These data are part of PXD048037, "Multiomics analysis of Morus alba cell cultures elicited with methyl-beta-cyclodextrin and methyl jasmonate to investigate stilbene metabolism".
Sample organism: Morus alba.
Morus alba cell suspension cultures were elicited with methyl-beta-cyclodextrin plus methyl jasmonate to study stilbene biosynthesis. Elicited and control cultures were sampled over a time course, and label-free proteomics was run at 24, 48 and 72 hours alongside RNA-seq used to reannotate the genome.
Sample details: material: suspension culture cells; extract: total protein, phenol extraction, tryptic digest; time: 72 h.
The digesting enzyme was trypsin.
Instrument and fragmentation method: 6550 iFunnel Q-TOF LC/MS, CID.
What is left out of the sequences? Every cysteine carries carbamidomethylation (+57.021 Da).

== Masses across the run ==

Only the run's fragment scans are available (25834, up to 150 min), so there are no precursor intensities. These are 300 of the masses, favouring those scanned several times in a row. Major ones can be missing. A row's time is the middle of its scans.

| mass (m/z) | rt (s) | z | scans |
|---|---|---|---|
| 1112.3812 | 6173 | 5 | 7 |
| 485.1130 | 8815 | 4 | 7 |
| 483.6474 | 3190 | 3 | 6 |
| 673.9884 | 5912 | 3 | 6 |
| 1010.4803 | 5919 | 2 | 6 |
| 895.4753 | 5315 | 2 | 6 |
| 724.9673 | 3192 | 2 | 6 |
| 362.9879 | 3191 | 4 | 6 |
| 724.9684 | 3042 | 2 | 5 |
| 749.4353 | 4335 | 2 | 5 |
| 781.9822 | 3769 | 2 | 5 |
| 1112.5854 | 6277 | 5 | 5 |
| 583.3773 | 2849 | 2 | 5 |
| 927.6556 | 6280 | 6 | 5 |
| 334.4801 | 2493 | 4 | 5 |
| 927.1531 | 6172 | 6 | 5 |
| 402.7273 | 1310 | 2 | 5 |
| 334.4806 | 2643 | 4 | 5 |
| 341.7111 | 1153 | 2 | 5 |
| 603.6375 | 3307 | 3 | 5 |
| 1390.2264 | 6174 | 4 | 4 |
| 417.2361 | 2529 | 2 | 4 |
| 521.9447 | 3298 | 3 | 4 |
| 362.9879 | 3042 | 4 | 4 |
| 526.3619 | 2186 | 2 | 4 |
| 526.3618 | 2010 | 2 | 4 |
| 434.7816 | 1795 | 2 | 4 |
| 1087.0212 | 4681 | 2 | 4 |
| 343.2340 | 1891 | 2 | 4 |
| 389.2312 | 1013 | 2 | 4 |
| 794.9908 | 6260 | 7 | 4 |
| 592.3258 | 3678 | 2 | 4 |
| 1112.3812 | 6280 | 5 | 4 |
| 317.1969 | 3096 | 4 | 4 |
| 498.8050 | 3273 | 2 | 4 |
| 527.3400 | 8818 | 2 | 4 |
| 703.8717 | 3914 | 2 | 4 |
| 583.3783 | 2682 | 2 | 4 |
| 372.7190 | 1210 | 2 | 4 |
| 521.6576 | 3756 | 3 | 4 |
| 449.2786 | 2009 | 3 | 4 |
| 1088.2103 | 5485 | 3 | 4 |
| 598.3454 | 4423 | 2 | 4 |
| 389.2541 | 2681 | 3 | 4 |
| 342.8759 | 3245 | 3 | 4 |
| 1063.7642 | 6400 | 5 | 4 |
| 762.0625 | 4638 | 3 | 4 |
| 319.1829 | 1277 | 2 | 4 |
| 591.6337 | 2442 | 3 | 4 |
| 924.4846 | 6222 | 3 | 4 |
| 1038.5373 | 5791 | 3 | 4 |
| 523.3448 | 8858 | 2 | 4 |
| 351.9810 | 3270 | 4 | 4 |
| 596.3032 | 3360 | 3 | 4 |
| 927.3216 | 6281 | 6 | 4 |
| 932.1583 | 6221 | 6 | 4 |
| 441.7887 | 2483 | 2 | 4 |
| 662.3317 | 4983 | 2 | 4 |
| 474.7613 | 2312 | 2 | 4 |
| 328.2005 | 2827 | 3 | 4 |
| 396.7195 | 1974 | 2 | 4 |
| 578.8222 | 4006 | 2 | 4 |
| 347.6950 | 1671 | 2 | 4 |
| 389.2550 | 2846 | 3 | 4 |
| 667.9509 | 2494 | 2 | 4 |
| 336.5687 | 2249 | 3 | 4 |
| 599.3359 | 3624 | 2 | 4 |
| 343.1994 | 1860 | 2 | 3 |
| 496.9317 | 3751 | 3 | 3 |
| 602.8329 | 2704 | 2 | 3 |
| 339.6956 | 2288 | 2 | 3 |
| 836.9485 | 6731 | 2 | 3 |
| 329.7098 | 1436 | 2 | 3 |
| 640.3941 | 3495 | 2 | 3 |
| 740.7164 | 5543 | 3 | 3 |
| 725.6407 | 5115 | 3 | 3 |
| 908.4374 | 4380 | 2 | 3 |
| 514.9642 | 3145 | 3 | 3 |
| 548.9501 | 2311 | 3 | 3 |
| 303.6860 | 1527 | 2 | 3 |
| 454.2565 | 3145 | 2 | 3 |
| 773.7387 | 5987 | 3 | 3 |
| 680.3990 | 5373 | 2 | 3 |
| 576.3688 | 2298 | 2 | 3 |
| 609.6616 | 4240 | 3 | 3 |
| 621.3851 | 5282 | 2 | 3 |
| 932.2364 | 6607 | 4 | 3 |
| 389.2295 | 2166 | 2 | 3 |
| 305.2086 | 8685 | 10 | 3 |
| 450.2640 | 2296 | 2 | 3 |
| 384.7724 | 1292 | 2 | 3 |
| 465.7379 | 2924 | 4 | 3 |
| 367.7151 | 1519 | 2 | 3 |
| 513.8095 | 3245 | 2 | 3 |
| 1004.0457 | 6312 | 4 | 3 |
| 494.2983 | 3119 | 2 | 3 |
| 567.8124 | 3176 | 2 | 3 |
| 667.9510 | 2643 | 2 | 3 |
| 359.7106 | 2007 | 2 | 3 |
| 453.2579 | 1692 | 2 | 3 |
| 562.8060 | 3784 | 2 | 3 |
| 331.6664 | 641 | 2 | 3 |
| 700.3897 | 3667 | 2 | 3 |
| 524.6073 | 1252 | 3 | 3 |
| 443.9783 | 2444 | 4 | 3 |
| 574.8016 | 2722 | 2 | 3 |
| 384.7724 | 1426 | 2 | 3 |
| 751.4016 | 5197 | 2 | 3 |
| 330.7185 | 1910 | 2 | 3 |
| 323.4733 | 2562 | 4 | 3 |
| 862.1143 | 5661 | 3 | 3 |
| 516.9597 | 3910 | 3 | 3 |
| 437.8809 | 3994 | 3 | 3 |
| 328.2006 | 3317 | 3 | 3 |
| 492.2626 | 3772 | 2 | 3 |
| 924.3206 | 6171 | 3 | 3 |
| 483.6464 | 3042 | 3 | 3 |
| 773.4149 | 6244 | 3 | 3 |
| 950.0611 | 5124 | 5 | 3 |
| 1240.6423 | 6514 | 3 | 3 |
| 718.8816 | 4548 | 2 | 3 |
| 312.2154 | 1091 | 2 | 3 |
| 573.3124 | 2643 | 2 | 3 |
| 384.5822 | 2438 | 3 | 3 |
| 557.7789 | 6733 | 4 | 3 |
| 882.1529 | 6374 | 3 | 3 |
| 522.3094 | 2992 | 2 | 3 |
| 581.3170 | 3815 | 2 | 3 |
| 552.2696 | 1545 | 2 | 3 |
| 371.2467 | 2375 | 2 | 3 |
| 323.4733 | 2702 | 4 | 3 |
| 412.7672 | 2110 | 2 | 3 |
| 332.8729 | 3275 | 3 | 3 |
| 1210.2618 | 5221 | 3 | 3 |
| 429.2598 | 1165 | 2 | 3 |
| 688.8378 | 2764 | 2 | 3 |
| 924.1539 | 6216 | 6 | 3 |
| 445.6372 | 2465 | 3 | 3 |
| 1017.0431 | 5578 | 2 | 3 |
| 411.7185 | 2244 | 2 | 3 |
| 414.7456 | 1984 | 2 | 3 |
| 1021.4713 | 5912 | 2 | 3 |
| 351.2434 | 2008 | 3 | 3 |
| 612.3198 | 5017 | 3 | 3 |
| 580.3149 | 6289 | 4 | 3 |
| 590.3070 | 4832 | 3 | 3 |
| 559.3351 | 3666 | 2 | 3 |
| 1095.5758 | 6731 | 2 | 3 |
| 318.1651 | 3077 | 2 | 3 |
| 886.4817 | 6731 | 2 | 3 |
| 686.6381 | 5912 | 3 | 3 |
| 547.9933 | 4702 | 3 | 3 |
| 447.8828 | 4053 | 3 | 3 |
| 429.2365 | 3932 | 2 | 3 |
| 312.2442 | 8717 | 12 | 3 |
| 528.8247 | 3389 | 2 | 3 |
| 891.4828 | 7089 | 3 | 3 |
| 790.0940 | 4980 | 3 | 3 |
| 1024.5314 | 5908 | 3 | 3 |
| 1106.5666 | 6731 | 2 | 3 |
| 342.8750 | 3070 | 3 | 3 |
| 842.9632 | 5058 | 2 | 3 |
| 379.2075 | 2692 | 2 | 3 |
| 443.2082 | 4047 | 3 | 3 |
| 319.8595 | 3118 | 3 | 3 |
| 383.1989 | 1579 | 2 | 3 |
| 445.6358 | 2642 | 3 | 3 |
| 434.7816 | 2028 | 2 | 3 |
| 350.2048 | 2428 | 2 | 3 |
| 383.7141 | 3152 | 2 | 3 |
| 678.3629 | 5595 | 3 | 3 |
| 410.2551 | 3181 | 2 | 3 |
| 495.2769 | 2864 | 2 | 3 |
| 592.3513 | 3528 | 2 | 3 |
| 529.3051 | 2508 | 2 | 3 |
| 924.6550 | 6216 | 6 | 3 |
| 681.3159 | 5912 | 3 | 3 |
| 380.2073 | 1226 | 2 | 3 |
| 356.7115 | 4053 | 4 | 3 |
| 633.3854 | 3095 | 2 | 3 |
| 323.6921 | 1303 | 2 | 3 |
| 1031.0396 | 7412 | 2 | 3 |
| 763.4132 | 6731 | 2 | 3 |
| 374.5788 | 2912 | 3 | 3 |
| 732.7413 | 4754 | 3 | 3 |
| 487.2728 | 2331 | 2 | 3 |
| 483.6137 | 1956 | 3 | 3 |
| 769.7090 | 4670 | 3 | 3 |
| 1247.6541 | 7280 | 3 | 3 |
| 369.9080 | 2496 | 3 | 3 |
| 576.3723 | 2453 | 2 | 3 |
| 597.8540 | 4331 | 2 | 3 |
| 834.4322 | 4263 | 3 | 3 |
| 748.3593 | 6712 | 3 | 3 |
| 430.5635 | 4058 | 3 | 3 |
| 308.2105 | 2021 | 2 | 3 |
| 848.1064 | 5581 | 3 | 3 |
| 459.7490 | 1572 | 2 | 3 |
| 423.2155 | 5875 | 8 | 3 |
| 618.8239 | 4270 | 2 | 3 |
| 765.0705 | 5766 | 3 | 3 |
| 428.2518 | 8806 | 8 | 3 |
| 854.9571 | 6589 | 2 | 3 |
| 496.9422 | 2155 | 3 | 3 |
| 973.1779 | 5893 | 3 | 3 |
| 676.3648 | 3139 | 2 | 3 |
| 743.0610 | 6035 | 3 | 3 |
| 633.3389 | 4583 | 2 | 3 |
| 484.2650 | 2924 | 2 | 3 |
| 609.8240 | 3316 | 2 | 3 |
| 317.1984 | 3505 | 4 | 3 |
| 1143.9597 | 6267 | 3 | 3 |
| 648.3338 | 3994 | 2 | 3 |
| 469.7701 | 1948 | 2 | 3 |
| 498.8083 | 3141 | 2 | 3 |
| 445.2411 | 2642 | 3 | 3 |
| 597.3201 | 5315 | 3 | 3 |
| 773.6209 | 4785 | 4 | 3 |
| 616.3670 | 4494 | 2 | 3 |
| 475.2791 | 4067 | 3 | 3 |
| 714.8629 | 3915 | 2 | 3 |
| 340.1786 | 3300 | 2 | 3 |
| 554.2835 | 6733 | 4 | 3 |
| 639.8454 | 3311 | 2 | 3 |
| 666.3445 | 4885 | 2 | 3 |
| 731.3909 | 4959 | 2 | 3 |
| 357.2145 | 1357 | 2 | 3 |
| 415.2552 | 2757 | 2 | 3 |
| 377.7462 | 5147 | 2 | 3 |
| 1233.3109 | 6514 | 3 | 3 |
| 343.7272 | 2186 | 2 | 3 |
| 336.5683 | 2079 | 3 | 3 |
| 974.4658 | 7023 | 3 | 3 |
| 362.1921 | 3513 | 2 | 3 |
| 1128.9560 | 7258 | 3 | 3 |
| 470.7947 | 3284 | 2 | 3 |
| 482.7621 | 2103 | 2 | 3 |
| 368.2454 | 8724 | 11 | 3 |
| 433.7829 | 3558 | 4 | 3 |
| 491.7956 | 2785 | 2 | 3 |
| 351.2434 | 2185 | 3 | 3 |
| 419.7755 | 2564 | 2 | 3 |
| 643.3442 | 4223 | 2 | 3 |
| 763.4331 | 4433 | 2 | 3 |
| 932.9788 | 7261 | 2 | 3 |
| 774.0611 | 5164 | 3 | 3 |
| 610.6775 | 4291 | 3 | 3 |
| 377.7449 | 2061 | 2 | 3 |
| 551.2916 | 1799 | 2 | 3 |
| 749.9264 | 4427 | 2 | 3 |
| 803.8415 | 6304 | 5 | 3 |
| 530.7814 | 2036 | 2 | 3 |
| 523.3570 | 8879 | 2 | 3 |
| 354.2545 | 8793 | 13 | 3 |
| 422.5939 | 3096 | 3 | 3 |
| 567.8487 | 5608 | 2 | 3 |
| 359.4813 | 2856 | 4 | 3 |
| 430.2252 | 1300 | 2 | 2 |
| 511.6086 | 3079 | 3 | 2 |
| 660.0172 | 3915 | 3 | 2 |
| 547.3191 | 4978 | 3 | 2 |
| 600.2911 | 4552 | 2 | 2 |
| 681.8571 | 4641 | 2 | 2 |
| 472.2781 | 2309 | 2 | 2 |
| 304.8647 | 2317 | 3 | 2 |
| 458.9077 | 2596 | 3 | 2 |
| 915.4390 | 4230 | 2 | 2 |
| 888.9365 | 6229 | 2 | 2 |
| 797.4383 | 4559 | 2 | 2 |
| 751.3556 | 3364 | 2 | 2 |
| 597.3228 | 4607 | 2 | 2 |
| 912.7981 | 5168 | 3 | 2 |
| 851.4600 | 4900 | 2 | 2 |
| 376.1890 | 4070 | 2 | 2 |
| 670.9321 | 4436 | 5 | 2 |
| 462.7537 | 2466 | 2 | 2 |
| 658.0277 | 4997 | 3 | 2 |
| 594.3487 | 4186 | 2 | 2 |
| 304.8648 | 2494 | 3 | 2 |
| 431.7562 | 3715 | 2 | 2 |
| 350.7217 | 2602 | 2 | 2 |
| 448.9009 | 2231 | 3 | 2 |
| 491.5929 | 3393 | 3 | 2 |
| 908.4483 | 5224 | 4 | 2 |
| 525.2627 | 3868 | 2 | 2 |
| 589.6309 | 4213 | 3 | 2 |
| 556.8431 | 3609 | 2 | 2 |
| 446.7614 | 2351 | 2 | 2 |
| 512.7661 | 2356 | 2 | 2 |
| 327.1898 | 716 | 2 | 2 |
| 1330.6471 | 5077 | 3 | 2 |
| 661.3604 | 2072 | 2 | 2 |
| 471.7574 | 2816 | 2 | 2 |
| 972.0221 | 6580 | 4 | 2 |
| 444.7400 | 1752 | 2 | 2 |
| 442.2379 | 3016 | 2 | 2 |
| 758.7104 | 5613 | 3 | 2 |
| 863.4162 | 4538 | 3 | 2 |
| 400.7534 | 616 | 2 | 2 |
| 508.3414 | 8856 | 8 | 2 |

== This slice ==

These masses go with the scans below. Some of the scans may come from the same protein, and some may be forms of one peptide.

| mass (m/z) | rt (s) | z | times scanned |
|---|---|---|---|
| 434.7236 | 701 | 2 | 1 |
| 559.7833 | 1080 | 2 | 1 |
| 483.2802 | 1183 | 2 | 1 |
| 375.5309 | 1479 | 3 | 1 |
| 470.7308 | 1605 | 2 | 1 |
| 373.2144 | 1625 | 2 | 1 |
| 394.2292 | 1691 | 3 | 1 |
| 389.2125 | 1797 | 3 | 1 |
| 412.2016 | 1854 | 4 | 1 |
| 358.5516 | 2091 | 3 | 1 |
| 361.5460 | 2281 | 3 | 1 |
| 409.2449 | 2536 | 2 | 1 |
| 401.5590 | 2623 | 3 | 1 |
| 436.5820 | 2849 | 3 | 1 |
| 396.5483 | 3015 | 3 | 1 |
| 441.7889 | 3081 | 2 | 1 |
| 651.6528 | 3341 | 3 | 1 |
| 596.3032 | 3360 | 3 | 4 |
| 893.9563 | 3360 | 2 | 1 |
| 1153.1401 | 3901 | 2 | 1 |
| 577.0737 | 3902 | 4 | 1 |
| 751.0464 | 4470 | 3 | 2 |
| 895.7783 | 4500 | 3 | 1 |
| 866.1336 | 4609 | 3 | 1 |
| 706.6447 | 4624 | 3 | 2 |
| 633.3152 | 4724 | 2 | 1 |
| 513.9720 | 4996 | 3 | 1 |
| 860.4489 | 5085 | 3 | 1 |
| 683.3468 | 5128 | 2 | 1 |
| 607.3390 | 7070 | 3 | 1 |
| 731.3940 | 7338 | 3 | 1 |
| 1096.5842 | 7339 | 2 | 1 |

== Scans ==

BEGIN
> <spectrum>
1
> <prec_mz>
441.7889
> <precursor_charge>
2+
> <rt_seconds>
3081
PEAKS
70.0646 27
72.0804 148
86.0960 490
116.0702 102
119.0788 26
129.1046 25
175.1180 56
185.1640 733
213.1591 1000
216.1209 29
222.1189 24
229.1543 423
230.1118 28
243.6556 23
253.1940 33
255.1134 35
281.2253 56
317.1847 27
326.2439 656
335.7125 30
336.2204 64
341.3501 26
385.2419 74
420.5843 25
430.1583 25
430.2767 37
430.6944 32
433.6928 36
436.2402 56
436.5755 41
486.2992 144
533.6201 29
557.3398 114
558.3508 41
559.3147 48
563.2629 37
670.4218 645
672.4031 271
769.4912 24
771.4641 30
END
Proposed peptide: IVLAPLTR
Reliability: very likely
Source protein: Putative 12-oxophytodienoate reductase 11 (L484_011643, W9RQG7, Morus notabilis)
Annotated peaks:
m/z 70.0646: imm. P
m/z 72.0804: imm. V
m/z 86.0960: imm. L/I
m/z 175.1180: y(1)
m/z 185.1640: a(2)
m/z 213.1591: b(2)
m/z 243.6556: y(4)²⁺
m/z 326.2439: b(3)
m/z 335.7125: y(6)²⁺
m/z 486.2992: y(4)
m/z 557.3398: y(5)
m/z 670.4218: y(6)
m/z 769.4912: y(7)

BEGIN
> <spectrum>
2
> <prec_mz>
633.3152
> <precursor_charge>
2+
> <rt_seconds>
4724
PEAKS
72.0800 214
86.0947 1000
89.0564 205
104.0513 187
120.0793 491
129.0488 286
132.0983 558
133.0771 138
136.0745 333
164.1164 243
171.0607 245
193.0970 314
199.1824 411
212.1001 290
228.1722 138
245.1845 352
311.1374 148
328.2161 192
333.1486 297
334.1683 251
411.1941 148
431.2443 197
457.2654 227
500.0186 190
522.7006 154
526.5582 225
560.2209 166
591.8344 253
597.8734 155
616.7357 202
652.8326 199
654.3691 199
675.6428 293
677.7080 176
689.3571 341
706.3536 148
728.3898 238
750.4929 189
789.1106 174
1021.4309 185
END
Proposed peptide: GYIENPESMLL
Reliability: toss-up
Source protein: Acetyltransferase component of pyruvate dehydrogenase complex (L484_003223, W9QG40, Morus notabilis), if the peptide is right
Annotated peaks:
m/z 86.0947: imm. L/I
m/z 104.0513: imm. M
m/z 136.0745: imm. Y
m/z 193.0970: a(2)
m/z 245.1845: y(2)
m/z 689.3571: y(6)
m/z 1021.4309: b(9)

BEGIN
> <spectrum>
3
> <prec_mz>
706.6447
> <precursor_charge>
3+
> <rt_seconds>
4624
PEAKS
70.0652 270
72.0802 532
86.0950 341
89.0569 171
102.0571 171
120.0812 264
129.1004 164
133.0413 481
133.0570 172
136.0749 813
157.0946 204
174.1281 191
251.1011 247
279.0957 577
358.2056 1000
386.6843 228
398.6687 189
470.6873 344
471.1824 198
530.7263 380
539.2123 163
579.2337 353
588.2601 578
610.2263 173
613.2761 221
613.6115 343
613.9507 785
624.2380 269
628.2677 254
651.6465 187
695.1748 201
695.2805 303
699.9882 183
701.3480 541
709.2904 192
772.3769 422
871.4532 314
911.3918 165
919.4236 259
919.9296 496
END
Proposed peptide: unknown

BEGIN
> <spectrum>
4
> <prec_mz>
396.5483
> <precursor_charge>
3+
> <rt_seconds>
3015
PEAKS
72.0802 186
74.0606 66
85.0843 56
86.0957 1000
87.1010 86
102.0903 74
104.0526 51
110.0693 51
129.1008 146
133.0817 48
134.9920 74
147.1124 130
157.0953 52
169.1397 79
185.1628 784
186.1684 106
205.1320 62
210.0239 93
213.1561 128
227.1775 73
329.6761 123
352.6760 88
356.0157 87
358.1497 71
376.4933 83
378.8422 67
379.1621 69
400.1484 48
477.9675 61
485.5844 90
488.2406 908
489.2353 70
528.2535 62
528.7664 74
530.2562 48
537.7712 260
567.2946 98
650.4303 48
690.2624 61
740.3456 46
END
Proposed peptide: IVGVDHFLCK
Reliability: near certain
Source protein: Epidermis-specific secreted glycoprotein EP1 (L484_018656, W9SNF9, Morus notabilis)
Annotated peaks:
m/z 72.0802: imm. V
m/z 74.0606: y(1)²⁺
m/z 86.0957: imm. L/I
m/z 110.0693: imm. H
m/z 129.1008: y(1)-H2O
m/z 147.1124: y(1)
m/z 157.0953: internal VG
m/z 185.1628: a(2)
m/z 186.1684: a(2) 13C
m/z 213.1561: b(2)
m/z 352.6760: y(5)²⁺
m/z 488.2406: y(8)²⁺
m/z 528.7664: y(9)-H2O²⁺
m/z 537.7712: y(9)²⁺
m/z 567.2946: y(4)

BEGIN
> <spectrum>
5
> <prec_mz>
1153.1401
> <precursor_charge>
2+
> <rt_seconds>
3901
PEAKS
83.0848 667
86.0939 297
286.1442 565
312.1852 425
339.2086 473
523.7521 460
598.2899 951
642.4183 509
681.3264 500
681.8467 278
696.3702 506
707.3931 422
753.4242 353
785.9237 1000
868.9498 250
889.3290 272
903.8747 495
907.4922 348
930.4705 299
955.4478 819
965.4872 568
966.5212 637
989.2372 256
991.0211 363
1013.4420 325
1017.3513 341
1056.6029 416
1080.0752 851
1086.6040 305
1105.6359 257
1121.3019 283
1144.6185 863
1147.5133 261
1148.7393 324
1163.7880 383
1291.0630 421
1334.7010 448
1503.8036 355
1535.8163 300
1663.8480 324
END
Proposed peptide: VILGSVSNHVVNNGLCPVTVVK
Reliability: very likely
Source protein: MaUSP1-like protein (A0A9E8MGS8, Morus alba)
Annotated peaks:
m/z 86.0939: imm. L/I
m/z 642.4183: y(6)
m/z 753.4242: b(8)-NH3
m/z 868.9498: y(16)²⁺
m/z 907.4922: b(9)
m/z 930.4705: b(18)²⁺
m/z 1080.0752: b(21)²⁺
m/z 1086.6040: y(10)
m/z 1105.6359: b(11)
m/z 1144.6185: prec-NH3²⁺
m/z 1503.8036: b(15)
m/z 1535.8163: y(14)
m/z 1663.8480: b(16)

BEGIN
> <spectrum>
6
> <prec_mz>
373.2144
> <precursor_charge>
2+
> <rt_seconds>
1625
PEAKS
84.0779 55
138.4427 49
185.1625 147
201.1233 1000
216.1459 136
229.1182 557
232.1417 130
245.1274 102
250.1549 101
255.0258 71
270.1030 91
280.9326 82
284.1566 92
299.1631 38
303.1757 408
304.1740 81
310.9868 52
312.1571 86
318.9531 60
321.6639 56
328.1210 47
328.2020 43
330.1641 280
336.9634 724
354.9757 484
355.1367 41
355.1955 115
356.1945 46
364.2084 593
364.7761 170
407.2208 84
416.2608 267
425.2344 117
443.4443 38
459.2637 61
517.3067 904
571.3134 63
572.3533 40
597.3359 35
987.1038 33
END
Proposed peptide: DLTLAGR
Reliability: near certain
Source protein: Aspartyl aminopeptidase (L484_002684, W9S8L4, Morus notabilis)
Annotated peaks:
m/z 201.1233: a(2)
m/z 229.1182: b(2)
m/z 232.1417: y(2)
m/z 250.1549: y(5)-H2O²⁺
m/z 303.1757: y(3)
m/z 312.1571: b(3)-H2O
m/z 330.1641: b(3)
m/z 364.2084: prec-H2O²⁺
m/z 416.2608: y(4)
m/z 425.2344: b(4)-H2O
m/z 517.3067: y(5)
m/z 571.3134: b(6)

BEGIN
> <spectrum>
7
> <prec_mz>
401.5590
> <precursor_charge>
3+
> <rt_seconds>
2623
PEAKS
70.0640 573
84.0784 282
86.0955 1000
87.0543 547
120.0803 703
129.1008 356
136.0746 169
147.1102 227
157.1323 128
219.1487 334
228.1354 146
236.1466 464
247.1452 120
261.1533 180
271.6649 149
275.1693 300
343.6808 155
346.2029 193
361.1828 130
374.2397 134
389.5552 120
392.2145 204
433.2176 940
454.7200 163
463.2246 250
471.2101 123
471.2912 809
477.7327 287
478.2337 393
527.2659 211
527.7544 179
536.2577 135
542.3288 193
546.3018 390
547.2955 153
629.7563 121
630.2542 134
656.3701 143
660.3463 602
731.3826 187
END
Proposed peptide: RFELNAPLNK with an M+1 precursor
Reliability: very likely
Source protein: Putative 12-oxophytodienoate reductase 11 (L484_014299, W9S0R4, Morus notabilis)
Annotated peaks:
m/z 70.0640: imm. P
m/z 86.0955: imm. L/I
m/z 87.0543: imm. N
m/z 120.0803: imm. F
m/z 129.1008: y(1)-H2O
m/z 147.1102: y(1)
m/z 228.1354: internal LN
m/z 236.1466: y(4)²⁺
m/z 261.1533: y(2)
m/z 271.6649: y(5)²⁺
m/z 374.2397: y(3)
m/z 433.2176: b(3)
m/z 471.2912: y(4)
m/z 542.3288: y(5)
m/z 546.3018: b(4)
m/z 656.3701: y(6)
m/z 660.3463: b(5)
m/z 731.3826: b(6)

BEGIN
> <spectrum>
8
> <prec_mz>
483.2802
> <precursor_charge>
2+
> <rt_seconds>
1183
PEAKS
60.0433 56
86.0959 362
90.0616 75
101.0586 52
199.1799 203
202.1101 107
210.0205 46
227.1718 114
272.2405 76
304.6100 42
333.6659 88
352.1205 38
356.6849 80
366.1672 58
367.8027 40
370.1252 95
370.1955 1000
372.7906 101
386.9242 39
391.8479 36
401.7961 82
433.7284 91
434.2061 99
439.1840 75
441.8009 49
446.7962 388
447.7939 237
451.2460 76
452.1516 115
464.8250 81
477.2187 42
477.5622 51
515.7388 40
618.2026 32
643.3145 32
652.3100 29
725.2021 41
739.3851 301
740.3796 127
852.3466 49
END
Proposed peptide: no reliable match

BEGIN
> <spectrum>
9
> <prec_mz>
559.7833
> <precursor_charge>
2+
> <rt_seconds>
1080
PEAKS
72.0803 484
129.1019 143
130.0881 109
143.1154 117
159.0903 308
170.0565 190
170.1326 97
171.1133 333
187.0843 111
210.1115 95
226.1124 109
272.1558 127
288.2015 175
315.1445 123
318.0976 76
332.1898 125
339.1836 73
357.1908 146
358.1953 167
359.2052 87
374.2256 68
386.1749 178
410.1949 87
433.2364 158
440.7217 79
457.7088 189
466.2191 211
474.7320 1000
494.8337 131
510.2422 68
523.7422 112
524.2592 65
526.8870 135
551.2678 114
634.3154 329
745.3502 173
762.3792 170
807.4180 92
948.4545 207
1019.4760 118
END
Proposed peptide: VAWQSNTANK
Reliability: near certain
Source protein: Epidermis-specific secreted glycoprotein EP1 (L484_018656, W9SNF9, Morus notabilis)
Annotated peaks:
m/z 72.0803: imm. V
m/z 129.1019: y(1)-H2O
m/z 130.0881: y(1)-NH3
m/z 143.1154: a(2)
m/z 159.0903: imm. W
m/z 171.1133: b(2)
m/z 315.1445: internal WQ
m/z 332.1898: y(3)
m/z 339.1836: b(3)-H2O
m/z 357.1908: b(3)
m/z 433.2364: y(4)
m/z 466.2191: y(8)-NH3²⁺
m/z 474.7320: y(8)²⁺
m/z 510.2422: y(9)²⁺
m/z 551.2678: prec-NH3²⁺
m/z 634.3154: y(6)
m/z 745.3502: y(7)-NH3
m/z 762.3792: y(7)
m/z 948.4545: y(8)
m/z 1019.4760: y(9)

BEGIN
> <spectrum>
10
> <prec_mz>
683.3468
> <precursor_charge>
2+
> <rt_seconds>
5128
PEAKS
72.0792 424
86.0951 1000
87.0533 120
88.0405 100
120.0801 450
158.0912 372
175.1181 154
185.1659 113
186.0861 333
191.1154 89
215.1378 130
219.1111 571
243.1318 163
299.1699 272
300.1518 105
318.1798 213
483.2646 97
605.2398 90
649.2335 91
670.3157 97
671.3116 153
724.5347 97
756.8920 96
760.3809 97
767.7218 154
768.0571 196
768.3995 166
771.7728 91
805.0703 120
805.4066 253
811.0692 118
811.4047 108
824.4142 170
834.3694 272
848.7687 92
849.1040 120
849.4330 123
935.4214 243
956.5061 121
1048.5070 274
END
Proposed peptide: AFVLTYSFFDR
Reliability: near certain
Source protein: Epidermis-specific secreted glycoprotein EP1 (L484_018656, W9SNF9, Morus notabilis)
Annotated peaks:
m/z 72.0792: imm. V
m/z 86.0951: imm. L/I
m/z 120.0801: imm. F
m/z 158.0912: y(1)-NH3
m/z 175.1181: y(1)
m/z 191.1154: a(2)
m/z 215.1378: internal LT
m/z 219.1111: b(2)
m/z 318.1798: b(3)
m/z 671.3116: y(5)
m/z 834.3694: y(6)
m/z 935.4214: y(7)
m/z 1048.5070: y(8)

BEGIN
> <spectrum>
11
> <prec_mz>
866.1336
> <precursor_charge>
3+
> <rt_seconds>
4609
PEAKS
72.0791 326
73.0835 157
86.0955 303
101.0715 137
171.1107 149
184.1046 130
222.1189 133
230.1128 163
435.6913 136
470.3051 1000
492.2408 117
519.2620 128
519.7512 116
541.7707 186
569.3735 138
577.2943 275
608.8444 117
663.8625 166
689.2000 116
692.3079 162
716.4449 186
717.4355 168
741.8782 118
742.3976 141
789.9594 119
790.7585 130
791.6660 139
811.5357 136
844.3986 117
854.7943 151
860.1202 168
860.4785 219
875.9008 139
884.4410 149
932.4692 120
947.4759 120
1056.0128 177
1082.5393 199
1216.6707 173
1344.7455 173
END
Proposed peptide: QYHNVNINVAVQTDNGLFVPVVR
Reliability: very likely
Source protein: Acetyltransferase component of pyruvate dehydrogenase complex (L484_003223, W9QG40, Morus notabilis)
Annotated peaks:
m/z 72.0791: imm. V
m/z 86.0955: imm. L/I
m/z 101.0715: a(1)
m/z 230.1128: internal QT
m/z 470.3051: y(4)
m/z 492.2408: b(8)²⁺
m/z 541.7707: b(9)²⁺
m/z 569.3735: y(5)
m/z 577.2943: b(10)²⁺
m/z 608.8444: y(11)²⁺
m/z 663.8625: y(12)-H2O²⁺
m/z 716.4449: y(6)
m/z 860.1202: prec-H2O³⁺
m/z 875.9008: b(16)-NH3²⁺
m/z 884.4410: b(16)²⁺
m/z 932.4692: b(17)-NH3²⁺
m/z 1082.5393: b(9)
m/z 1216.6707: y(11)
m/z 1344.7455: y(12)

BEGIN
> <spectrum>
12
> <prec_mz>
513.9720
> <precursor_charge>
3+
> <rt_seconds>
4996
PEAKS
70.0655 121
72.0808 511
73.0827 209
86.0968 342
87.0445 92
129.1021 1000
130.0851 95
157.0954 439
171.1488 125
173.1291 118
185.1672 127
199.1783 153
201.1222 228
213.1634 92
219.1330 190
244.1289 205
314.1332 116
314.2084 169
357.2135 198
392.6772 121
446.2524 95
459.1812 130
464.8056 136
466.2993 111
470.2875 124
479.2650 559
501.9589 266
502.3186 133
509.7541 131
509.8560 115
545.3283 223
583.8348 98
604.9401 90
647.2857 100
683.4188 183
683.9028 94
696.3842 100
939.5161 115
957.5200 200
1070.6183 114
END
Proposed peptide: GVSILLPTDVVIADK
Reliability: near certain
Source protein: Phosphoglycerate kinase (L484_003013, W9QWX1, Morus notabilis)
Annotated peaks:
m/z 70.0655: imm. P
m/z 72.0808: imm. V
m/z 86.0968: imm. L/I
m/z 129.1021: a(2)
m/z 130.0851: y(1)-NH3
m/z 157.0954: b(2)
m/z 173.1291: internal SI-CO
m/z 201.1222: internal SI
m/z 244.1289: b(3)
m/z 314.1332: internal PTD
m/z 314.2084: internal SIL
m/z 357.2135: b(4)
m/z 446.2524: y(4)
m/z 479.2650: y(9)²⁺
m/z 545.3283: y(5)
m/z 583.8348: y(11)-NH3²⁺
m/z 683.9028: y(13)-NH3²⁺
m/z 939.5161: y(9)-H2O
m/z 957.5200: y(9)
m/z 1070.6183: y(10)

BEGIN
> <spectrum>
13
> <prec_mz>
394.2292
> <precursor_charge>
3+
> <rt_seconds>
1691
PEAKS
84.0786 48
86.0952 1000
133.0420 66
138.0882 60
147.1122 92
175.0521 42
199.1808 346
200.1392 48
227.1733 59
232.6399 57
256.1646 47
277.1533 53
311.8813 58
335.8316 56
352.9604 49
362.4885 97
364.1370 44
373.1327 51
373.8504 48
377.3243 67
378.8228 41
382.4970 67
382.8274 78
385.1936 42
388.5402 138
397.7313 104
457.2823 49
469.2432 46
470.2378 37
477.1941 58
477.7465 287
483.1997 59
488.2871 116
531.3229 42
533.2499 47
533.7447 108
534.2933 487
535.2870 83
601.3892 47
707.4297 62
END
Proposed peptide: ILCSHLGRPK
Reliability: very likely
Source protein: Phosphoglycerate kinase (L484_003013, W9QWX1, Morus notabilis)
Annotated peaks:
m/z 84.0786: imm. K-NH3
m/z 86.0952: imm. L/I
m/z 133.0420: imm. C(cam)
m/z 147.1122: y(1)
m/z 199.1808: a(2)
m/z 227.1733: b(2)
m/z 388.5402: prec-NH3³⁺
m/z 397.7313: y(7)²⁺
m/z 457.2823: y(4)
m/z 469.2432: y(8)-NH3²⁺
m/z 477.7465: y(8)²⁺
m/z 534.2933: y(9)²⁺
m/z 707.4297: y(6)

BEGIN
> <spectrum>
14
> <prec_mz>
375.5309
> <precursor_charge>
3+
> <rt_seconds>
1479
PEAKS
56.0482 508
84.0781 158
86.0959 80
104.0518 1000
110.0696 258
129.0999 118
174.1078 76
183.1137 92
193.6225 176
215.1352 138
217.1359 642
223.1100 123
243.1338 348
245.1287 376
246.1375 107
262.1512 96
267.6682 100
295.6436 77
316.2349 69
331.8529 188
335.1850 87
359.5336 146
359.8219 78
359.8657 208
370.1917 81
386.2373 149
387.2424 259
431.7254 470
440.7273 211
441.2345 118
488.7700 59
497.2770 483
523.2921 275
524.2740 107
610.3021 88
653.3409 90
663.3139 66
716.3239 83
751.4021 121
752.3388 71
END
Proposed peptide: MLEVEHPAAK
Reliability: near certain
Source protein: T-complex protein 1 subunit alpha (L484_021782, W9R3R8, Morus notabilis)
Annotated peaks:
m/z 86.0959: imm. L/I
m/z 104.0518: imm. M
m/z 110.0696: imm. H
m/z 129.0999: y(1)-H2O
m/z 193.6225: y(4)²⁺
m/z 217.1359: a(2)
m/z 243.1338: internal LE
m/z 245.1287: b(2)
m/z 262.1512: y(5)²⁺
m/z 386.2373: y(4)
m/z 431.7254: y(8)-H2O²⁺
m/z 440.7273: y(8)²⁺
m/z 523.2921: y(5)
m/z 751.4021: y(7)

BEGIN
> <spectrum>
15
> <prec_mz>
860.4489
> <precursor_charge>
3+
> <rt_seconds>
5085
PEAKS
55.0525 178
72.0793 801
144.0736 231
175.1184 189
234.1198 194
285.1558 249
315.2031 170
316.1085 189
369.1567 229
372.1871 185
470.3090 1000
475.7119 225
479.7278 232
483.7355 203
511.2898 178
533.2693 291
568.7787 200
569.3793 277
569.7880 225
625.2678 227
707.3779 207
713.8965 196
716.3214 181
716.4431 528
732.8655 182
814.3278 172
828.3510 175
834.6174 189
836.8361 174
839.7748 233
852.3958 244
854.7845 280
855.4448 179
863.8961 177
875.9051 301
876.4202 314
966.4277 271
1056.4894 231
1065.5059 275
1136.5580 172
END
Against scan 11, this peptide measures about 17.05 Da lighter. Shared peaks include that scan's y(4), y(5) and y(6). Shifted by that mass, divided by the ion's charge: that scan's b(9) to 1065.5059, b(10)²⁺ to 568.7787, b(16)²⁺ to 875.9051.
Proposed peptide: [-17.0265]-QYHNVNINVAVQTDNGLFVPVVR
Reliability: near certain
Source protein: Acetyltransferase component of pyruvate dehydrogenase complex (L484_003223, W9QG40, Morus notabilis)
Annotated peaks:
m/z 72.0793: imm. V
m/z 175.1184: y(1)
m/z 285.1558: internal NVA
m/z 470.3090: y(4)
m/z 533.2693: b(9)²⁺
m/z 568.7787: b(10)²⁺
m/z 569.3793: y(5)
m/z 625.2678: b(5)
m/z 713.8965: y(13)-NH3²⁺
m/z 716.4431: y(6)
m/z 732.8655: b(13)²⁺
m/z 852.3958: b(7)
m/z 854.7845: prec-NH3³⁺
m/z 875.9051: b(16)²⁺
m/z 966.4277: b(8)
m/z 1065.5059: b(9)
m/z 1136.5580: b(10)

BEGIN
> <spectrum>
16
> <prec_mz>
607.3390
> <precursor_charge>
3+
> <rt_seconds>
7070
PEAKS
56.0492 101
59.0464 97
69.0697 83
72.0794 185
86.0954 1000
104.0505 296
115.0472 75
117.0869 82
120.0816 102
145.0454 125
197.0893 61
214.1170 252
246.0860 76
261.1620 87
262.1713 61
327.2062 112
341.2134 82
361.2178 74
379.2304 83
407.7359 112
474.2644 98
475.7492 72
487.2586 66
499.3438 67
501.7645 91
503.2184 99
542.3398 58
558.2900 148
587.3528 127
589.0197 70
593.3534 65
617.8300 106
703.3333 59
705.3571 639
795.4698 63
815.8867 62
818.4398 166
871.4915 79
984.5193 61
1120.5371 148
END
Proposed peptide: VNLLFLGGGMIFTFYK
Reliability: very likely
Source protein: Phosphoglycerate kinase (L484_003013, W9QWX1, Morus notabilis)
Annotated peaks:
m/z 72.0794: imm. V
m/z 86.0954: imm. L/I
m/z 104.0505: imm. M
m/z 120.0816: imm. F
m/z 197.0893: b(2)-NH3
m/z 214.1170: b(2)
m/z 341.2134: internal NLL
m/z 558.2900: y(4)
m/z 587.3528: b(5)
m/z 705.3571: y(5)
m/z 818.4398: y(6)
m/z 871.4915: b(9)
m/z 984.5193: b(10)-H2O
m/z 1120.5371: y(10)

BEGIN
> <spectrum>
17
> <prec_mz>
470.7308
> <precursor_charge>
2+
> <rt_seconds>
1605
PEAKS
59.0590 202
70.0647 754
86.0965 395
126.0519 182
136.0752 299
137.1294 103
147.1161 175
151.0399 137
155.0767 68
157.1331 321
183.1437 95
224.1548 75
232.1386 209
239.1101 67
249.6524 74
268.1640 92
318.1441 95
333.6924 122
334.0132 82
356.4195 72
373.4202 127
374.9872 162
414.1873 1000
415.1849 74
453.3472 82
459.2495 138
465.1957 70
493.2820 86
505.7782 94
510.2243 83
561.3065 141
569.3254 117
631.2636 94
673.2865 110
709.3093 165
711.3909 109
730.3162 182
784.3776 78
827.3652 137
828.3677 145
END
Proposed peptide: IPGYYDGR
Reliability: near certain
Source protein: Ribulose bisphosphate carboxylase small subunit, chloroplastic (RBCS, W9R3P1, Morus notabilis)
Annotated peaks:
m/z 70.0647: imm. P
m/z 86.0965: imm. L/I
m/z 136.0752: imm. Y
m/z 232.1386: y(2)
m/z 268.1640: b(3)
m/z 318.1441: internal PGY
m/z 414.1873: y(7)²⁺
m/z 510.2243: y(4)
m/z 673.2865: y(5)
m/z 709.3093: b(6)
m/z 730.3162: y(6)
m/z 827.3652: y(7)
m/z 828.3677: y(7) 13C

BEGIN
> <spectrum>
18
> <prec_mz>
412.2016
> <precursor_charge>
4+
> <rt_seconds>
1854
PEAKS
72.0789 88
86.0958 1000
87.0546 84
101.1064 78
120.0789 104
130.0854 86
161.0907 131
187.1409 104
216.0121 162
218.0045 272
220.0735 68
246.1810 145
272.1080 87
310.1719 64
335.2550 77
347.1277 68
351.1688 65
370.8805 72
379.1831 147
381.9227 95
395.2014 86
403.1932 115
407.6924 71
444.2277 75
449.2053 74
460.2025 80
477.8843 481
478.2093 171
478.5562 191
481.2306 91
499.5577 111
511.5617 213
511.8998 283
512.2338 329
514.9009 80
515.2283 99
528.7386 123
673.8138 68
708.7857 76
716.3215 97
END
Proposed peptide: LTSCKPSDFHYYK
Reliability: very likely
Source protein: Epidermis-specific secreted glycoprotein EP1 (L484_018656, W9SNF9, Morus notabilis)
Annotated peaks:
m/z 86.0958: imm. L/I
m/z 101.1064: imm. K
m/z 120.0789: imm. F
m/z 130.0854: y(1)-NH3
m/z 187.1409: a(2)
m/z 310.1719: y(2)
m/z 379.1831: y(5)²⁺
m/z 407.6924: prec-H2O⁴⁺
m/z 477.8843: y(11)³⁺
m/z 511.5617: y(12)³⁺
m/z 511.8998: y(12)³⁺ 13C
m/z 512.2338: y(12)³⁺ 13C2
m/z 528.7386: y(8)²⁺
m/z 716.3215: y(11)²⁺

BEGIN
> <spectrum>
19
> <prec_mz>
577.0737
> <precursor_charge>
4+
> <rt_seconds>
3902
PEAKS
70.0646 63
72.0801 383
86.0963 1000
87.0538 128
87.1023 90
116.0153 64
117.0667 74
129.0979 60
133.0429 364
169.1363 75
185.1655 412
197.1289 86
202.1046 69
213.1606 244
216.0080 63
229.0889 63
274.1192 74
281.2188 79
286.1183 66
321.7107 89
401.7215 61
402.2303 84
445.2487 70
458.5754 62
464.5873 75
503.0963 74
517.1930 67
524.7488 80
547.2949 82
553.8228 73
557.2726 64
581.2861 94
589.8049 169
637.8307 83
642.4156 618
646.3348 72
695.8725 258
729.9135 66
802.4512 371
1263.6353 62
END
Proposed peptide: VILGSVSNHVVNNGLCPVTVVK
Reliability: toss-up
Source protein: MaUSP1-like protein (A0A9E8MGS8, Morus alba), if the peptide is right
Annotated peaks:
m/z 70.0646: imm. P
m/z 72.0801: imm. V
m/z 86.0963: imm. L/I
m/z 87.0538: imm. N
m/z 133.0429: imm. C(cam)
m/z 185.1655: a(2)
m/z 197.1289: internal PV
m/z 213.1606: b(2)
m/z 274.1192: internal LC
m/z 321.7107: y(6)²⁺
m/z 401.7215: y(7)²⁺
m/z 445.2487: b(9)-H2O²⁺
m/z 642.4156: y(6)
m/z 695.8725: b(14)²⁺
m/z 802.4512: y(7)

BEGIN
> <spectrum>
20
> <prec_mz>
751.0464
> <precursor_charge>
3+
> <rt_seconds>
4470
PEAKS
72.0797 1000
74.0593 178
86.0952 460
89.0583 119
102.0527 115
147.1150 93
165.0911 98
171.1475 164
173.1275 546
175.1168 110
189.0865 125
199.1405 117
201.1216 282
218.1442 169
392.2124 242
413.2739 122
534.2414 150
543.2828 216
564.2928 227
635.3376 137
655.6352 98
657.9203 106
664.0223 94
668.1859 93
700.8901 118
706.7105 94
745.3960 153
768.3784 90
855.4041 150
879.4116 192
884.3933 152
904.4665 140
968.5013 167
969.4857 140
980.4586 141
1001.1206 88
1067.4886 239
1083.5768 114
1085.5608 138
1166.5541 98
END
Proposed peptide: TVEAIEETVVVSIDEAATSSAK with an M+2 precursor
Reliability: toss-up
Source protein: Patellin-3 (L484_008304, W9RNQ0, Morus notabilis), if the peptide is right
Annotated peaks:
m/z 72.0797: imm. V
m/z 74.0593: y(1)²⁺
m/z 86.0952: imm. L/I
m/z 147.1150: y(1)
m/z 173.1275: a(2)
m/z 189.0865: internal TS
m/z 201.1216: b(2)
m/z 392.2124: y(4)
m/z 564.2928: y(6)
m/z 635.3376: y(7)
m/z 855.4041: b(8)-H2O
m/z 879.4116: y(9)

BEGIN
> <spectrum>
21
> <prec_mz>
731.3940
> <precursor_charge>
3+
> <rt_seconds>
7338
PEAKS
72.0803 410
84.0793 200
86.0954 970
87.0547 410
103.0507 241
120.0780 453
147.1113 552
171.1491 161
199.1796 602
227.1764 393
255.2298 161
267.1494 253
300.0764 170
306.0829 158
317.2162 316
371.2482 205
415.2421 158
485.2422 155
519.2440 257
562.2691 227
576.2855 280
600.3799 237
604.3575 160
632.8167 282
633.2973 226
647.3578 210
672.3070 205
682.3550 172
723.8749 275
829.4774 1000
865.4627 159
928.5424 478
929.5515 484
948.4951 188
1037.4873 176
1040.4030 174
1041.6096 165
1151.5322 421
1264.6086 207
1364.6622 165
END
Proposed peptide: LIAGDSDFFANLVVDAVQAVK
Reliability: very likely
Source protein: T-complex protein 1 subunit alpha (L484_021782, W9R3R8, Morus notabilis)
Annotated peaks:
m/z 72.0803: imm. V
m/z 84.0793: imm. K-NH3
m/z 86.0954: imm. L/I
m/z 87.0547: imm. N
m/z 120.0780: imm. F
m/z 147.1113: y(1)
m/z 199.1796: a(2)
m/z 227.1764: b(2)
m/z 317.2162: y(3)
m/z 415.2421: y(8)²⁺
m/z 672.3070: b(7)
m/z 829.4774: y(8)
m/z 928.5424: y(9)
m/z 929.5515: y(9) 13C
m/z 1037.4873: b(10)
m/z 1041.6096: y(10)
m/z 1151.5322: b(11)
m/z 1264.6086: b(12)

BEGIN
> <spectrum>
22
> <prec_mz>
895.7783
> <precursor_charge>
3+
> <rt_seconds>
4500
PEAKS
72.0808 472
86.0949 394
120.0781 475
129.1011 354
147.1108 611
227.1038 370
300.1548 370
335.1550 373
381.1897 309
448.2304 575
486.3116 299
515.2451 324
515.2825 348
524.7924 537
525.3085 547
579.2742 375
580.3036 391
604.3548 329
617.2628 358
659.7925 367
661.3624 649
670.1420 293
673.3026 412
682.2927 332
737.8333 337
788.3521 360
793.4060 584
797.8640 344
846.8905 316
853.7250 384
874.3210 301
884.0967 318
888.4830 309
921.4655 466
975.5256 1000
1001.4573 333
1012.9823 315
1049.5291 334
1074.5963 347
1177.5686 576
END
Proposed peptide: EGSLKPEDYEGGTFTVSNLGGPFGVK
Reliability: very likely
Source protein: Acetyltransferase component of pyruvate dehydrogenase complex (L484_003223, W9QG40, Morus notabilis)
Annotated peaks:
m/z 72.0808: imm. V
m/z 86.0949: imm. L/I
m/z 120.0781: imm. F
m/z 129.1011: y(1)-H2O
m/z 147.1108: y(1)
m/z 227.1038: internal PE
m/z 515.2825: b(5)
m/z 604.3548: y(6)
m/z 661.3624: y(7)
m/z 673.3026: b(13)-H2O²⁺
m/z 682.2927: b(13)²⁺
m/z 797.8640: b(15)-NH3²⁺
m/z 846.8905: b(16)-H2O²⁺
m/z 888.4830: y(9)
m/z 975.5256: y(10)
m/z 1001.4573: b(9)-H2O
m/z 1012.9823: b(19)²⁺
m/z 1074.5963: y(11)

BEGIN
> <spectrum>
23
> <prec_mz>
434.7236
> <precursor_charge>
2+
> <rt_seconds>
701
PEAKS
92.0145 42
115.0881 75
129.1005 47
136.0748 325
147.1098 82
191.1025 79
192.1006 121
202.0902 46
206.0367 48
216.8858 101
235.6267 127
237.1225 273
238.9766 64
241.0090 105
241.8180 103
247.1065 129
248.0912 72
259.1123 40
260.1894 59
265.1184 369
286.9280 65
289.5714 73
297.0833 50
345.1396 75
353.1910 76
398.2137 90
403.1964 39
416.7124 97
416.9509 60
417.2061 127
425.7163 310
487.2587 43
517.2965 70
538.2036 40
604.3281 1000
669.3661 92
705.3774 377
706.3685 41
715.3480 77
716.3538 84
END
Proposed peptide: YTSGEAIK
Reliability: very likely
Source protein: Epidermis-specific secreted glycoprotein EP1 (L484_018656, W9SNF9, Morus notabilis)
Annotated peaks:
m/z 129.1005: y(1)-H2O
m/z 136.0748: imm. Y
m/z 237.1225: a(2)
m/z 247.1065: b(2)-H2O
m/z 265.1184: b(2)
m/z 345.1396: internal SGEA
m/z 353.1910: y(7)²⁺
m/z 425.7163: prec-H2O²⁺
m/z 517.2965: y(5)
m/z 604.3281: y(6)
m/z 705.3774: y(7)

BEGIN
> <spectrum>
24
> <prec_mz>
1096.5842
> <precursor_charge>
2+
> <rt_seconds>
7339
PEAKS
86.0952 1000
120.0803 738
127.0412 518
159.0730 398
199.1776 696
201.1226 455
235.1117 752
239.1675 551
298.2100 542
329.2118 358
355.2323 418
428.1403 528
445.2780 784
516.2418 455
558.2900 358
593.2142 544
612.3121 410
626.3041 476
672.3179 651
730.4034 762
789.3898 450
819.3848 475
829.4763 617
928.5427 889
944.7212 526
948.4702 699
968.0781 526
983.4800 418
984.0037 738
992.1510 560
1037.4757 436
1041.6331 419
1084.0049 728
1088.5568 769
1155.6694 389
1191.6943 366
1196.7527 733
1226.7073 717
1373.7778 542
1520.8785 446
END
The same neutral mass as scan 21, at another charge and at about the same time. The peaks in common include scan 21's b(7), b(10), y(8), y(9) and y(10).
Proposed peptide: LIAGDSDFFANLVVDAVQAVK
Reliability: near certain
Source protein: T-complex protein 1 subunit alpha (L484_021782, W9R3R8, Morus notabilis)
Annotated peaks:
m/z 86.0952: imm. L/I
m/z 120.0803: imm. F
m/z 199.1776: a(2)
m/z 298.2100: b(3)
m/z 355.2323: b(4)
m/z 445.2780: y(4)
m/z 672.3179: b(7)
m/z 730.4034: y(7)
m/z 819.3848: b(8)
m/z 829.4763: y(8)
m/z 928.5427: y(9)
m/z 1037.4757: b(10)
m/z 1041.6331: y(10)
m/z 1155.6694: y(11)
m/z 1226.7073: y(12)
m/z 1373.7778: y(13)

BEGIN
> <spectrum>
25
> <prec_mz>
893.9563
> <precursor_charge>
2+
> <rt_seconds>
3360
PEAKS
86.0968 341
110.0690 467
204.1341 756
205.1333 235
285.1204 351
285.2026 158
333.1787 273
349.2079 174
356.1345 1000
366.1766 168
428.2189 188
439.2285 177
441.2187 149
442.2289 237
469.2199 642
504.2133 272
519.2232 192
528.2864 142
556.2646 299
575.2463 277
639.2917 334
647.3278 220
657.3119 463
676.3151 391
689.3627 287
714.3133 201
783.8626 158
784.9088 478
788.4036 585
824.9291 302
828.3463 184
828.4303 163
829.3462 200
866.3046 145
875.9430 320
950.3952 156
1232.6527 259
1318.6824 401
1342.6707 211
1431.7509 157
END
Proposed peptide: MSHISTGGGASLELLEGK
Reliability: near certain
Source protein: Phosphoglycerate kinase (L484_003013, W9QWX1, Morus notabilis)
Annotated peaks:
m/z 86.0968: imm. L/I
m/z 110.0690: imm. H
m/z 204.1341: y(2)
m/z 333.1787: y(3)
m/z 356.1345: b(3)
m/z 439.2285: internal HIST
m/z 469.2199: b(4)
m/z 528.2864: y(11)-H2O²⁺
m/z 556.2646: b(5)
m/z 639.2917: b(6)-H2O
m/z 657.3119: b(6)
m/z 714.3133: b(7)
m/z 784.9088: y(16)²⁺
m/z 828.4303: y(17)²⁺
m/z 1318.6824: y(14)
m/z 1431.7509: y(15)

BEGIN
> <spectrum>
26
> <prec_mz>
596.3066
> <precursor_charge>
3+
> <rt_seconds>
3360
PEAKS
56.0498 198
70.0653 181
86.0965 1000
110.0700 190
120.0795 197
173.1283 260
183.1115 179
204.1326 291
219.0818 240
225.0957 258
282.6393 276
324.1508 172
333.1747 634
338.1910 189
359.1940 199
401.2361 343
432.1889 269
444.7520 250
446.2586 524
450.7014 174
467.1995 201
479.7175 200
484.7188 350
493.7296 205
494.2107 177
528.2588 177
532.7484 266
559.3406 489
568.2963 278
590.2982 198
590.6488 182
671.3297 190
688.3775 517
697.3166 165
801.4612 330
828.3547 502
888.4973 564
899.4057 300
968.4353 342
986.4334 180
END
Proposed peptide: MSHISTGGGASLELLEGK
Reliability: near certain
Source protein: Phosphoglycerate kinase (L484_003013, W9QWX1, Morus notabilis)
Annotated peaks:
m/z 86.0965: imm. L/I
m/z 110.0700: imm. H
m/z 204.1326: y(2)
m/z 219.0818: b(2)
m/z 225.0957: internal SH
m/z 333.1747: y(3)
m/z 401.2361: y(7)²⁺
m/z 444.7520: y(8)²⁺
m/z 446.2586: y(4)
m/z 484.7188: b(11)-H2O²⁺
m/z 493.7296: b(11)²⁺
m/z 559.3406: y(5)
m/z 590.2982: prec-H2O³⁺
m/z 671.3297: b(14)²⁺
m/z 688.3775: y(6)
m/z 801.4612: y(7)
m/z 828.3547: b(9)
m/z 888.4973: y(8)
m/z 899.4057: b(10)
m/z 968.4353: b(11)-H2O
m/z 986.4334: b(11)

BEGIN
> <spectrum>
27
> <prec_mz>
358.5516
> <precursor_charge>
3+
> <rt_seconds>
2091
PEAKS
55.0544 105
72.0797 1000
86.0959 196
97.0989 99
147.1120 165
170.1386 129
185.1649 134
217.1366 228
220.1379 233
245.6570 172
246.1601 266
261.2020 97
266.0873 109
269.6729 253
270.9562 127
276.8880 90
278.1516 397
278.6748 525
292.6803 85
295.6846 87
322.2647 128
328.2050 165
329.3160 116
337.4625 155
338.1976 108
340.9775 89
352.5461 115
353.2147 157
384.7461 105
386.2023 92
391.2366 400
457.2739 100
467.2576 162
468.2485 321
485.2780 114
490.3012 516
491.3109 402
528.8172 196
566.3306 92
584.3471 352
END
Proposed peptide: QKEVVVLMK
Reliability: near certain
Source protein: MaUSP1-like protein (A0A9E8MGS8, Morus alba)
Annotated peaks:
m/z 72.0797: imm. V
m/z 86.0959: imm. L/I
m/z 147.1120: y(1)
m/z 245.6570: y(4)²⁺
m/z 278.1516: y(2)
m/z 352.5461: prec-H2O³⁺
m/z 386.2023: b(3)
m/z 391.2366: y(3)
m/z 457.2739: a(4)
m/z 467.2576: b(4)-H2O
m/z 468.2485: b(4)-NH3
m/z 485.2780: b(4)
m/z 490.3012: y(4)
m/z 566.3306: b(5)-H2O
m/z 584.3471: b(5)

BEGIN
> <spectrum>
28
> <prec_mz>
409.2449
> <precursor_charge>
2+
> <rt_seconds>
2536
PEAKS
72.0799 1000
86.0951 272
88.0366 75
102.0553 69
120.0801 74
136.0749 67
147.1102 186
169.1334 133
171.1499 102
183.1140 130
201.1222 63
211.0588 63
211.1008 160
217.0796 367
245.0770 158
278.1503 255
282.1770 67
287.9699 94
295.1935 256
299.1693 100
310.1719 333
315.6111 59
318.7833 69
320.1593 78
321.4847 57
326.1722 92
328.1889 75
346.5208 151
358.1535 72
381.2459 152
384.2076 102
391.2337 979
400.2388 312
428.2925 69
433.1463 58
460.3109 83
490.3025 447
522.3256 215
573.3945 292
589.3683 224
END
Compared with scan 27, this peptide measures about 256.16 Da lighter. The peaks in common include that scan's y(1), y(2), y(3) and y(4). Moved by the same mass: that scan's b(5) to 328.1889 (b(3) here).
Proposed peptide: EVVVLMK
Reliability: near certain
Source protein: MaUSP1-like protein (A0A9E8MGS8, Morus alba)
Annotated peaks:
m/z 72.0799: imm. V
m/z 86.0951: imm. L/I
m/z 102.0553: a(1)
m/z 147.1102: y(1)
m/z 201.1222: a(2)
m/z 278.1503: y(2)
m/z 295.1935: y(5)²⁺
m/z 310.1719: b(3)-H2O
m/z 328.1889: b(3)
m/z 391.2337: y(3)
m/z 400.2388: prec-H2O²⁺
m/z 490.3025: y(4)
m/z 522.3256: b(5)-H2O
m/z 589.3683: y(5)

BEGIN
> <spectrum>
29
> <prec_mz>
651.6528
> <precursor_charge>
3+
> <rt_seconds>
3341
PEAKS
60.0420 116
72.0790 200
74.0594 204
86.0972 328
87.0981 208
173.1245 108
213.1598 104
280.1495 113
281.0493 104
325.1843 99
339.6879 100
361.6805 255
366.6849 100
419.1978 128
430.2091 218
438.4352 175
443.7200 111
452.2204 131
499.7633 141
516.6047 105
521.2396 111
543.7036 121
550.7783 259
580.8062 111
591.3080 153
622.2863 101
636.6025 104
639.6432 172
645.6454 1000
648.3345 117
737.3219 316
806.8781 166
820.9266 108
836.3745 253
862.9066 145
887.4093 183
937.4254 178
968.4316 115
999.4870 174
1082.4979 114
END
Proposed peptide: no confident match

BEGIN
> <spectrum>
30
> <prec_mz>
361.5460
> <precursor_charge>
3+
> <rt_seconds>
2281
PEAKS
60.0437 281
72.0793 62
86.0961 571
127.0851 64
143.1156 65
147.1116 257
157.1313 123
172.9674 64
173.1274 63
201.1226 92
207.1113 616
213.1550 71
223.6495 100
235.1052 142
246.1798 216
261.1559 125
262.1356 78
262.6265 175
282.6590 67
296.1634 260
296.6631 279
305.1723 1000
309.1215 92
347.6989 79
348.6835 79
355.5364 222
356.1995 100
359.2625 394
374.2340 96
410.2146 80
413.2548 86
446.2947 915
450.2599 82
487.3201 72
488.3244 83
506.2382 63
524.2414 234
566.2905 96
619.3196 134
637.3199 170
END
Proposed peptide: ALHDSLSIVK
Reliability: near certain
Source protein: T-complex protein 1 subunit alpha (L484_021782, W9R3R8, Morus notabilis)
Annotated peaks:
m/z 60.0437: imm. S
m/z 72.0793: imm. V
m/z 86.0961: imm. L/I
m/z 147.1116: y(1)
m/z 157.1313: a(2)
m/z 173.1274: internal SL-CO
m/z 201.1226: internal SL
m/z 223.6495: y(4)²⁺
m/z 246.1798: y(2)
m/z 262.6265: b(5)²⁺
m/z 355.5364: prec-H2O³⁺
m/z 359.2625: y(3)
m/z 410.2146: b(8)-H2O²⁺
m/z 446.2947: y(4)
m/z 506.2382: b(5)-H2O
m/z 524.2414: b(5)
m/z 619.3196: b(6)-H2O
m/z 637.3199: b(6)

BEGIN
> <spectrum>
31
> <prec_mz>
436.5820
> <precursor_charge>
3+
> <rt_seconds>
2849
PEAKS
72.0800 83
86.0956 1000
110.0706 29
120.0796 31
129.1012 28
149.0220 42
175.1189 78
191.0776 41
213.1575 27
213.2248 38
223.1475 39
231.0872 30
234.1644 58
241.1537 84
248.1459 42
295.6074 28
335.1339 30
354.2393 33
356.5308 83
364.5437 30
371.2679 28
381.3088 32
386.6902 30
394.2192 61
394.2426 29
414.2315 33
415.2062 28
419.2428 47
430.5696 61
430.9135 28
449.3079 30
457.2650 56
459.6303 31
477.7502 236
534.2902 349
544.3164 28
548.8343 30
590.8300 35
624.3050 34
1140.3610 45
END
Proposed peptide: no peptide assigned

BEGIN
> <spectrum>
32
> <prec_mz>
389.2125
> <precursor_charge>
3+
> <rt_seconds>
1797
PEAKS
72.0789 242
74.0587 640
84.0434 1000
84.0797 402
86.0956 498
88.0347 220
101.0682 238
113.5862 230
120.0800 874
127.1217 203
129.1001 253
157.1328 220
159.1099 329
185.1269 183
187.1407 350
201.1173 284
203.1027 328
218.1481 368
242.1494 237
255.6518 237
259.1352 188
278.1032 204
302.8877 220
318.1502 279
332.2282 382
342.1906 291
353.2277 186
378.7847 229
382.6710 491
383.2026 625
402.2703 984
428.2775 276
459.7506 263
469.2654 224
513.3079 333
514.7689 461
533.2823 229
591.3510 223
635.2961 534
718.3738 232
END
Proposed peptide: TEKEFEALAK
Reliability: likely
Source protein: Caffeic acid 3-O-methyltransferase (L484_003471, W9R5L1, Morus notabilis), if the peptide is right
Annotated peaks:
m/z 74.0587: y(1)²⁺
m/z 84.0434: imm. E-H2O
m/z 84.0797: imm. K-NH3
m/z 86.0956: imm. L/I
m/z 120.0800: imm. F
m/z 129.1001: y(1)-H2O
m/z 157.1328: internal AL-CO
m/z 185.1269: internal AL
m/z 201.1173: y(2)-NH3
m/z 203.1027: a(2)
m/z 218.1481: y(2)
m/z 318.1502: b(5)²⁺
m/z 382.6710: b(6)²⁺
m/z 383.2026: prec-H2O³⁺
m/z 402.2703: y(4)
m/z 459.7506: y(8)-NH3²⁺
m/z 513.3079: y(5)-H2O
m/z 635.2961: b(5)

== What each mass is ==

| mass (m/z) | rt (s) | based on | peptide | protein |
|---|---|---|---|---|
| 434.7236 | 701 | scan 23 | YTSGEAIK | Epidermis-specific secreted glycoprotein EP1 (W9SNF9) |
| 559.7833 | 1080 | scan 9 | VAWQSNTANK | Epidermis-specific secreted glycoprotein EP1 (W9SNF9) |
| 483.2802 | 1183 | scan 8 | unknown | - |
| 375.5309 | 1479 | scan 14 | MLEVEHPAAK | T-complex protein 1 subunit alpha (W9R3R8) |
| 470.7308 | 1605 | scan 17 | IPGYYDGR | RBCS |
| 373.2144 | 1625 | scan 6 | DLTLAGR | Aspartyl aminopeptidase (W9S8L4) |
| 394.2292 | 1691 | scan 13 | ILCSHLGRPK | Phosphoglycerate kinase (W9QWX1) |
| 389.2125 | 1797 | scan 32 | TEKEFEALAK (uncertain) | Caffeic acid 3-O-methyltransferase (W9R5L1), if the peptide is right |
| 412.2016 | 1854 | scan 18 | LTSCKPSDFHYYK | Epidermis-specific secreted glycoprotein EP1 (W9SNF9) |
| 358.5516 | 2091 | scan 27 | QKEVVVLMK | MaUSP1-like protein (A0A9E8MGS8) |
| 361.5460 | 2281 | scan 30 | ALHDSLSIVK | T-complex protein 1 subunit alpha (W9R3R8) |
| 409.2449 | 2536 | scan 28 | EVVVLMK | MaUSP1-like protein (A0A9E8MGS8) |
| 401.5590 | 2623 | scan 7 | RFELNAPLNK with an M+1 precursor | Putative 12-oxophytodienoate reductase 11 (W9S0R4) |
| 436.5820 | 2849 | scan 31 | unknown | - |
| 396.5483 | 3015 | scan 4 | IVGVDHFLCK | Epidermis-specific secreted glycoprotein EP1 (W9SNF9) |
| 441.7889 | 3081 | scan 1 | IVLAPLTR | Putative 12-oxophytodienoate reductase 11 (W9RQG7) |
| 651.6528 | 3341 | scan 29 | unknown | - |
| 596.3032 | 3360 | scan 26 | MSHISTGGGASLELLEGK | Phosphoglycerate kinase (W9QWX1) |
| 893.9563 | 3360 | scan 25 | MSHISTGGGASLELLEGK | Phosphoglycerate kinase (W9QWX1) |
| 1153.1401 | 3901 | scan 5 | VILGSVSNHVVNNGLCPVTVVK | MaUSP1-like protein (A0A9E8MGS8) |
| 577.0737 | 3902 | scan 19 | VILGSVSNHVVNNGLCPVTVVK (uncertain) | MaUSP1-like protein (A0A9E8MGS8), if the peptide is right |
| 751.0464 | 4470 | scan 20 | TVEAIEETVVVSIDEAATSSAK with an M+2 precursor (uncertain) | Patellin-3 (W9RNQ0), if the peptide is right |
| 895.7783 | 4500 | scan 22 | EGSLKPEDYEGGTFTVSNLGGPFGVK | Acetyltransferase component of pyruvate dehydrogenase complex (W9QG40) |
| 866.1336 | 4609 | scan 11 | QYHNVNINVAVQTDNGLFVPVVR | Acetyltransferase component of pyruvate dehydrogenase complex (W9QG40) |
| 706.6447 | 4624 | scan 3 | unknown | - |
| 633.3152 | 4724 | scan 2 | GYIENPESMLL (uncertain) | Acetyltransferase component of pyruvate dehydrogenase complex (W9QG40), if the peptide is right |
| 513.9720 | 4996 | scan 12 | GVSILLPTDVVIADK | Phosphoglycerate kinase (W9QWX1) |
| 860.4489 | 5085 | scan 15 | [-17.0265]-QYHNVNINVAVQTDNGLFVPVVR | Acetyltransferase component of pyruvate dehydrogenase complex (W9QG40) |
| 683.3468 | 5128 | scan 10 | AFVLTYSFFDR | Epidermis-specific secreted glycoprotein EP1 (W9SNF9) |
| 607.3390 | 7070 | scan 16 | VNLLFLGGGMIFTFYK | Phosphoglycerate kinase (W9QWX1) |
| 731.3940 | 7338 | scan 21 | LIAGDSDFFANLVVDAVQAVK | T-complex protein 1 subunit alpha (W9R3R8) |
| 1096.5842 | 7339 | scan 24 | LIAGDSDFFANLVVDAVQAVK | T-complex protein 1 subunit alpha (W9R3R8) |

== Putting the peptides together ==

- Scans 4, 9, 10, 18 and 23: 5 peptides of Epidermis-specific secreted glycoprotein EP1 (L484_018656, W9SNF9, Morus notabilis). These scans cover residues 128-137, 291-301 and 348-378 of its 429 residues.
- Scans 5, 27 and 28: 3 peptides of MaUSP1-like protein (A0A9E8MGS8, Morus alba). These scans cover residues 93-101 and 136-157 of its 166 residues. Scan 19 may belong here too.
- Scans 11, 15 and 22: 2 peptides of Acetyltransferase component of pyruvate dehydrogenase complex (L484_003223, W9QG40, Morus notabilis). These scans cover residues 373-395 and 418-443 of its 516 residues. Scan 2 may belong here too.
- Scans 12, 13, 16, 25 and 26: 4 peptides of Phosphoglycerate kinase (L484_003013, W9QWX1, Morus notabilis). These scans cover residues 60-69, 217-232, 262-276 and 373-390 of its 401 residues.
- Scans 14, 21, 24 and 30: 3 peptides of T-complex protein 1 subunit alpha (L484_021782, W9R3R8, Morus notabilis). These scans cover residues 67-76, 163-183 and 406-415 of its 557 residues.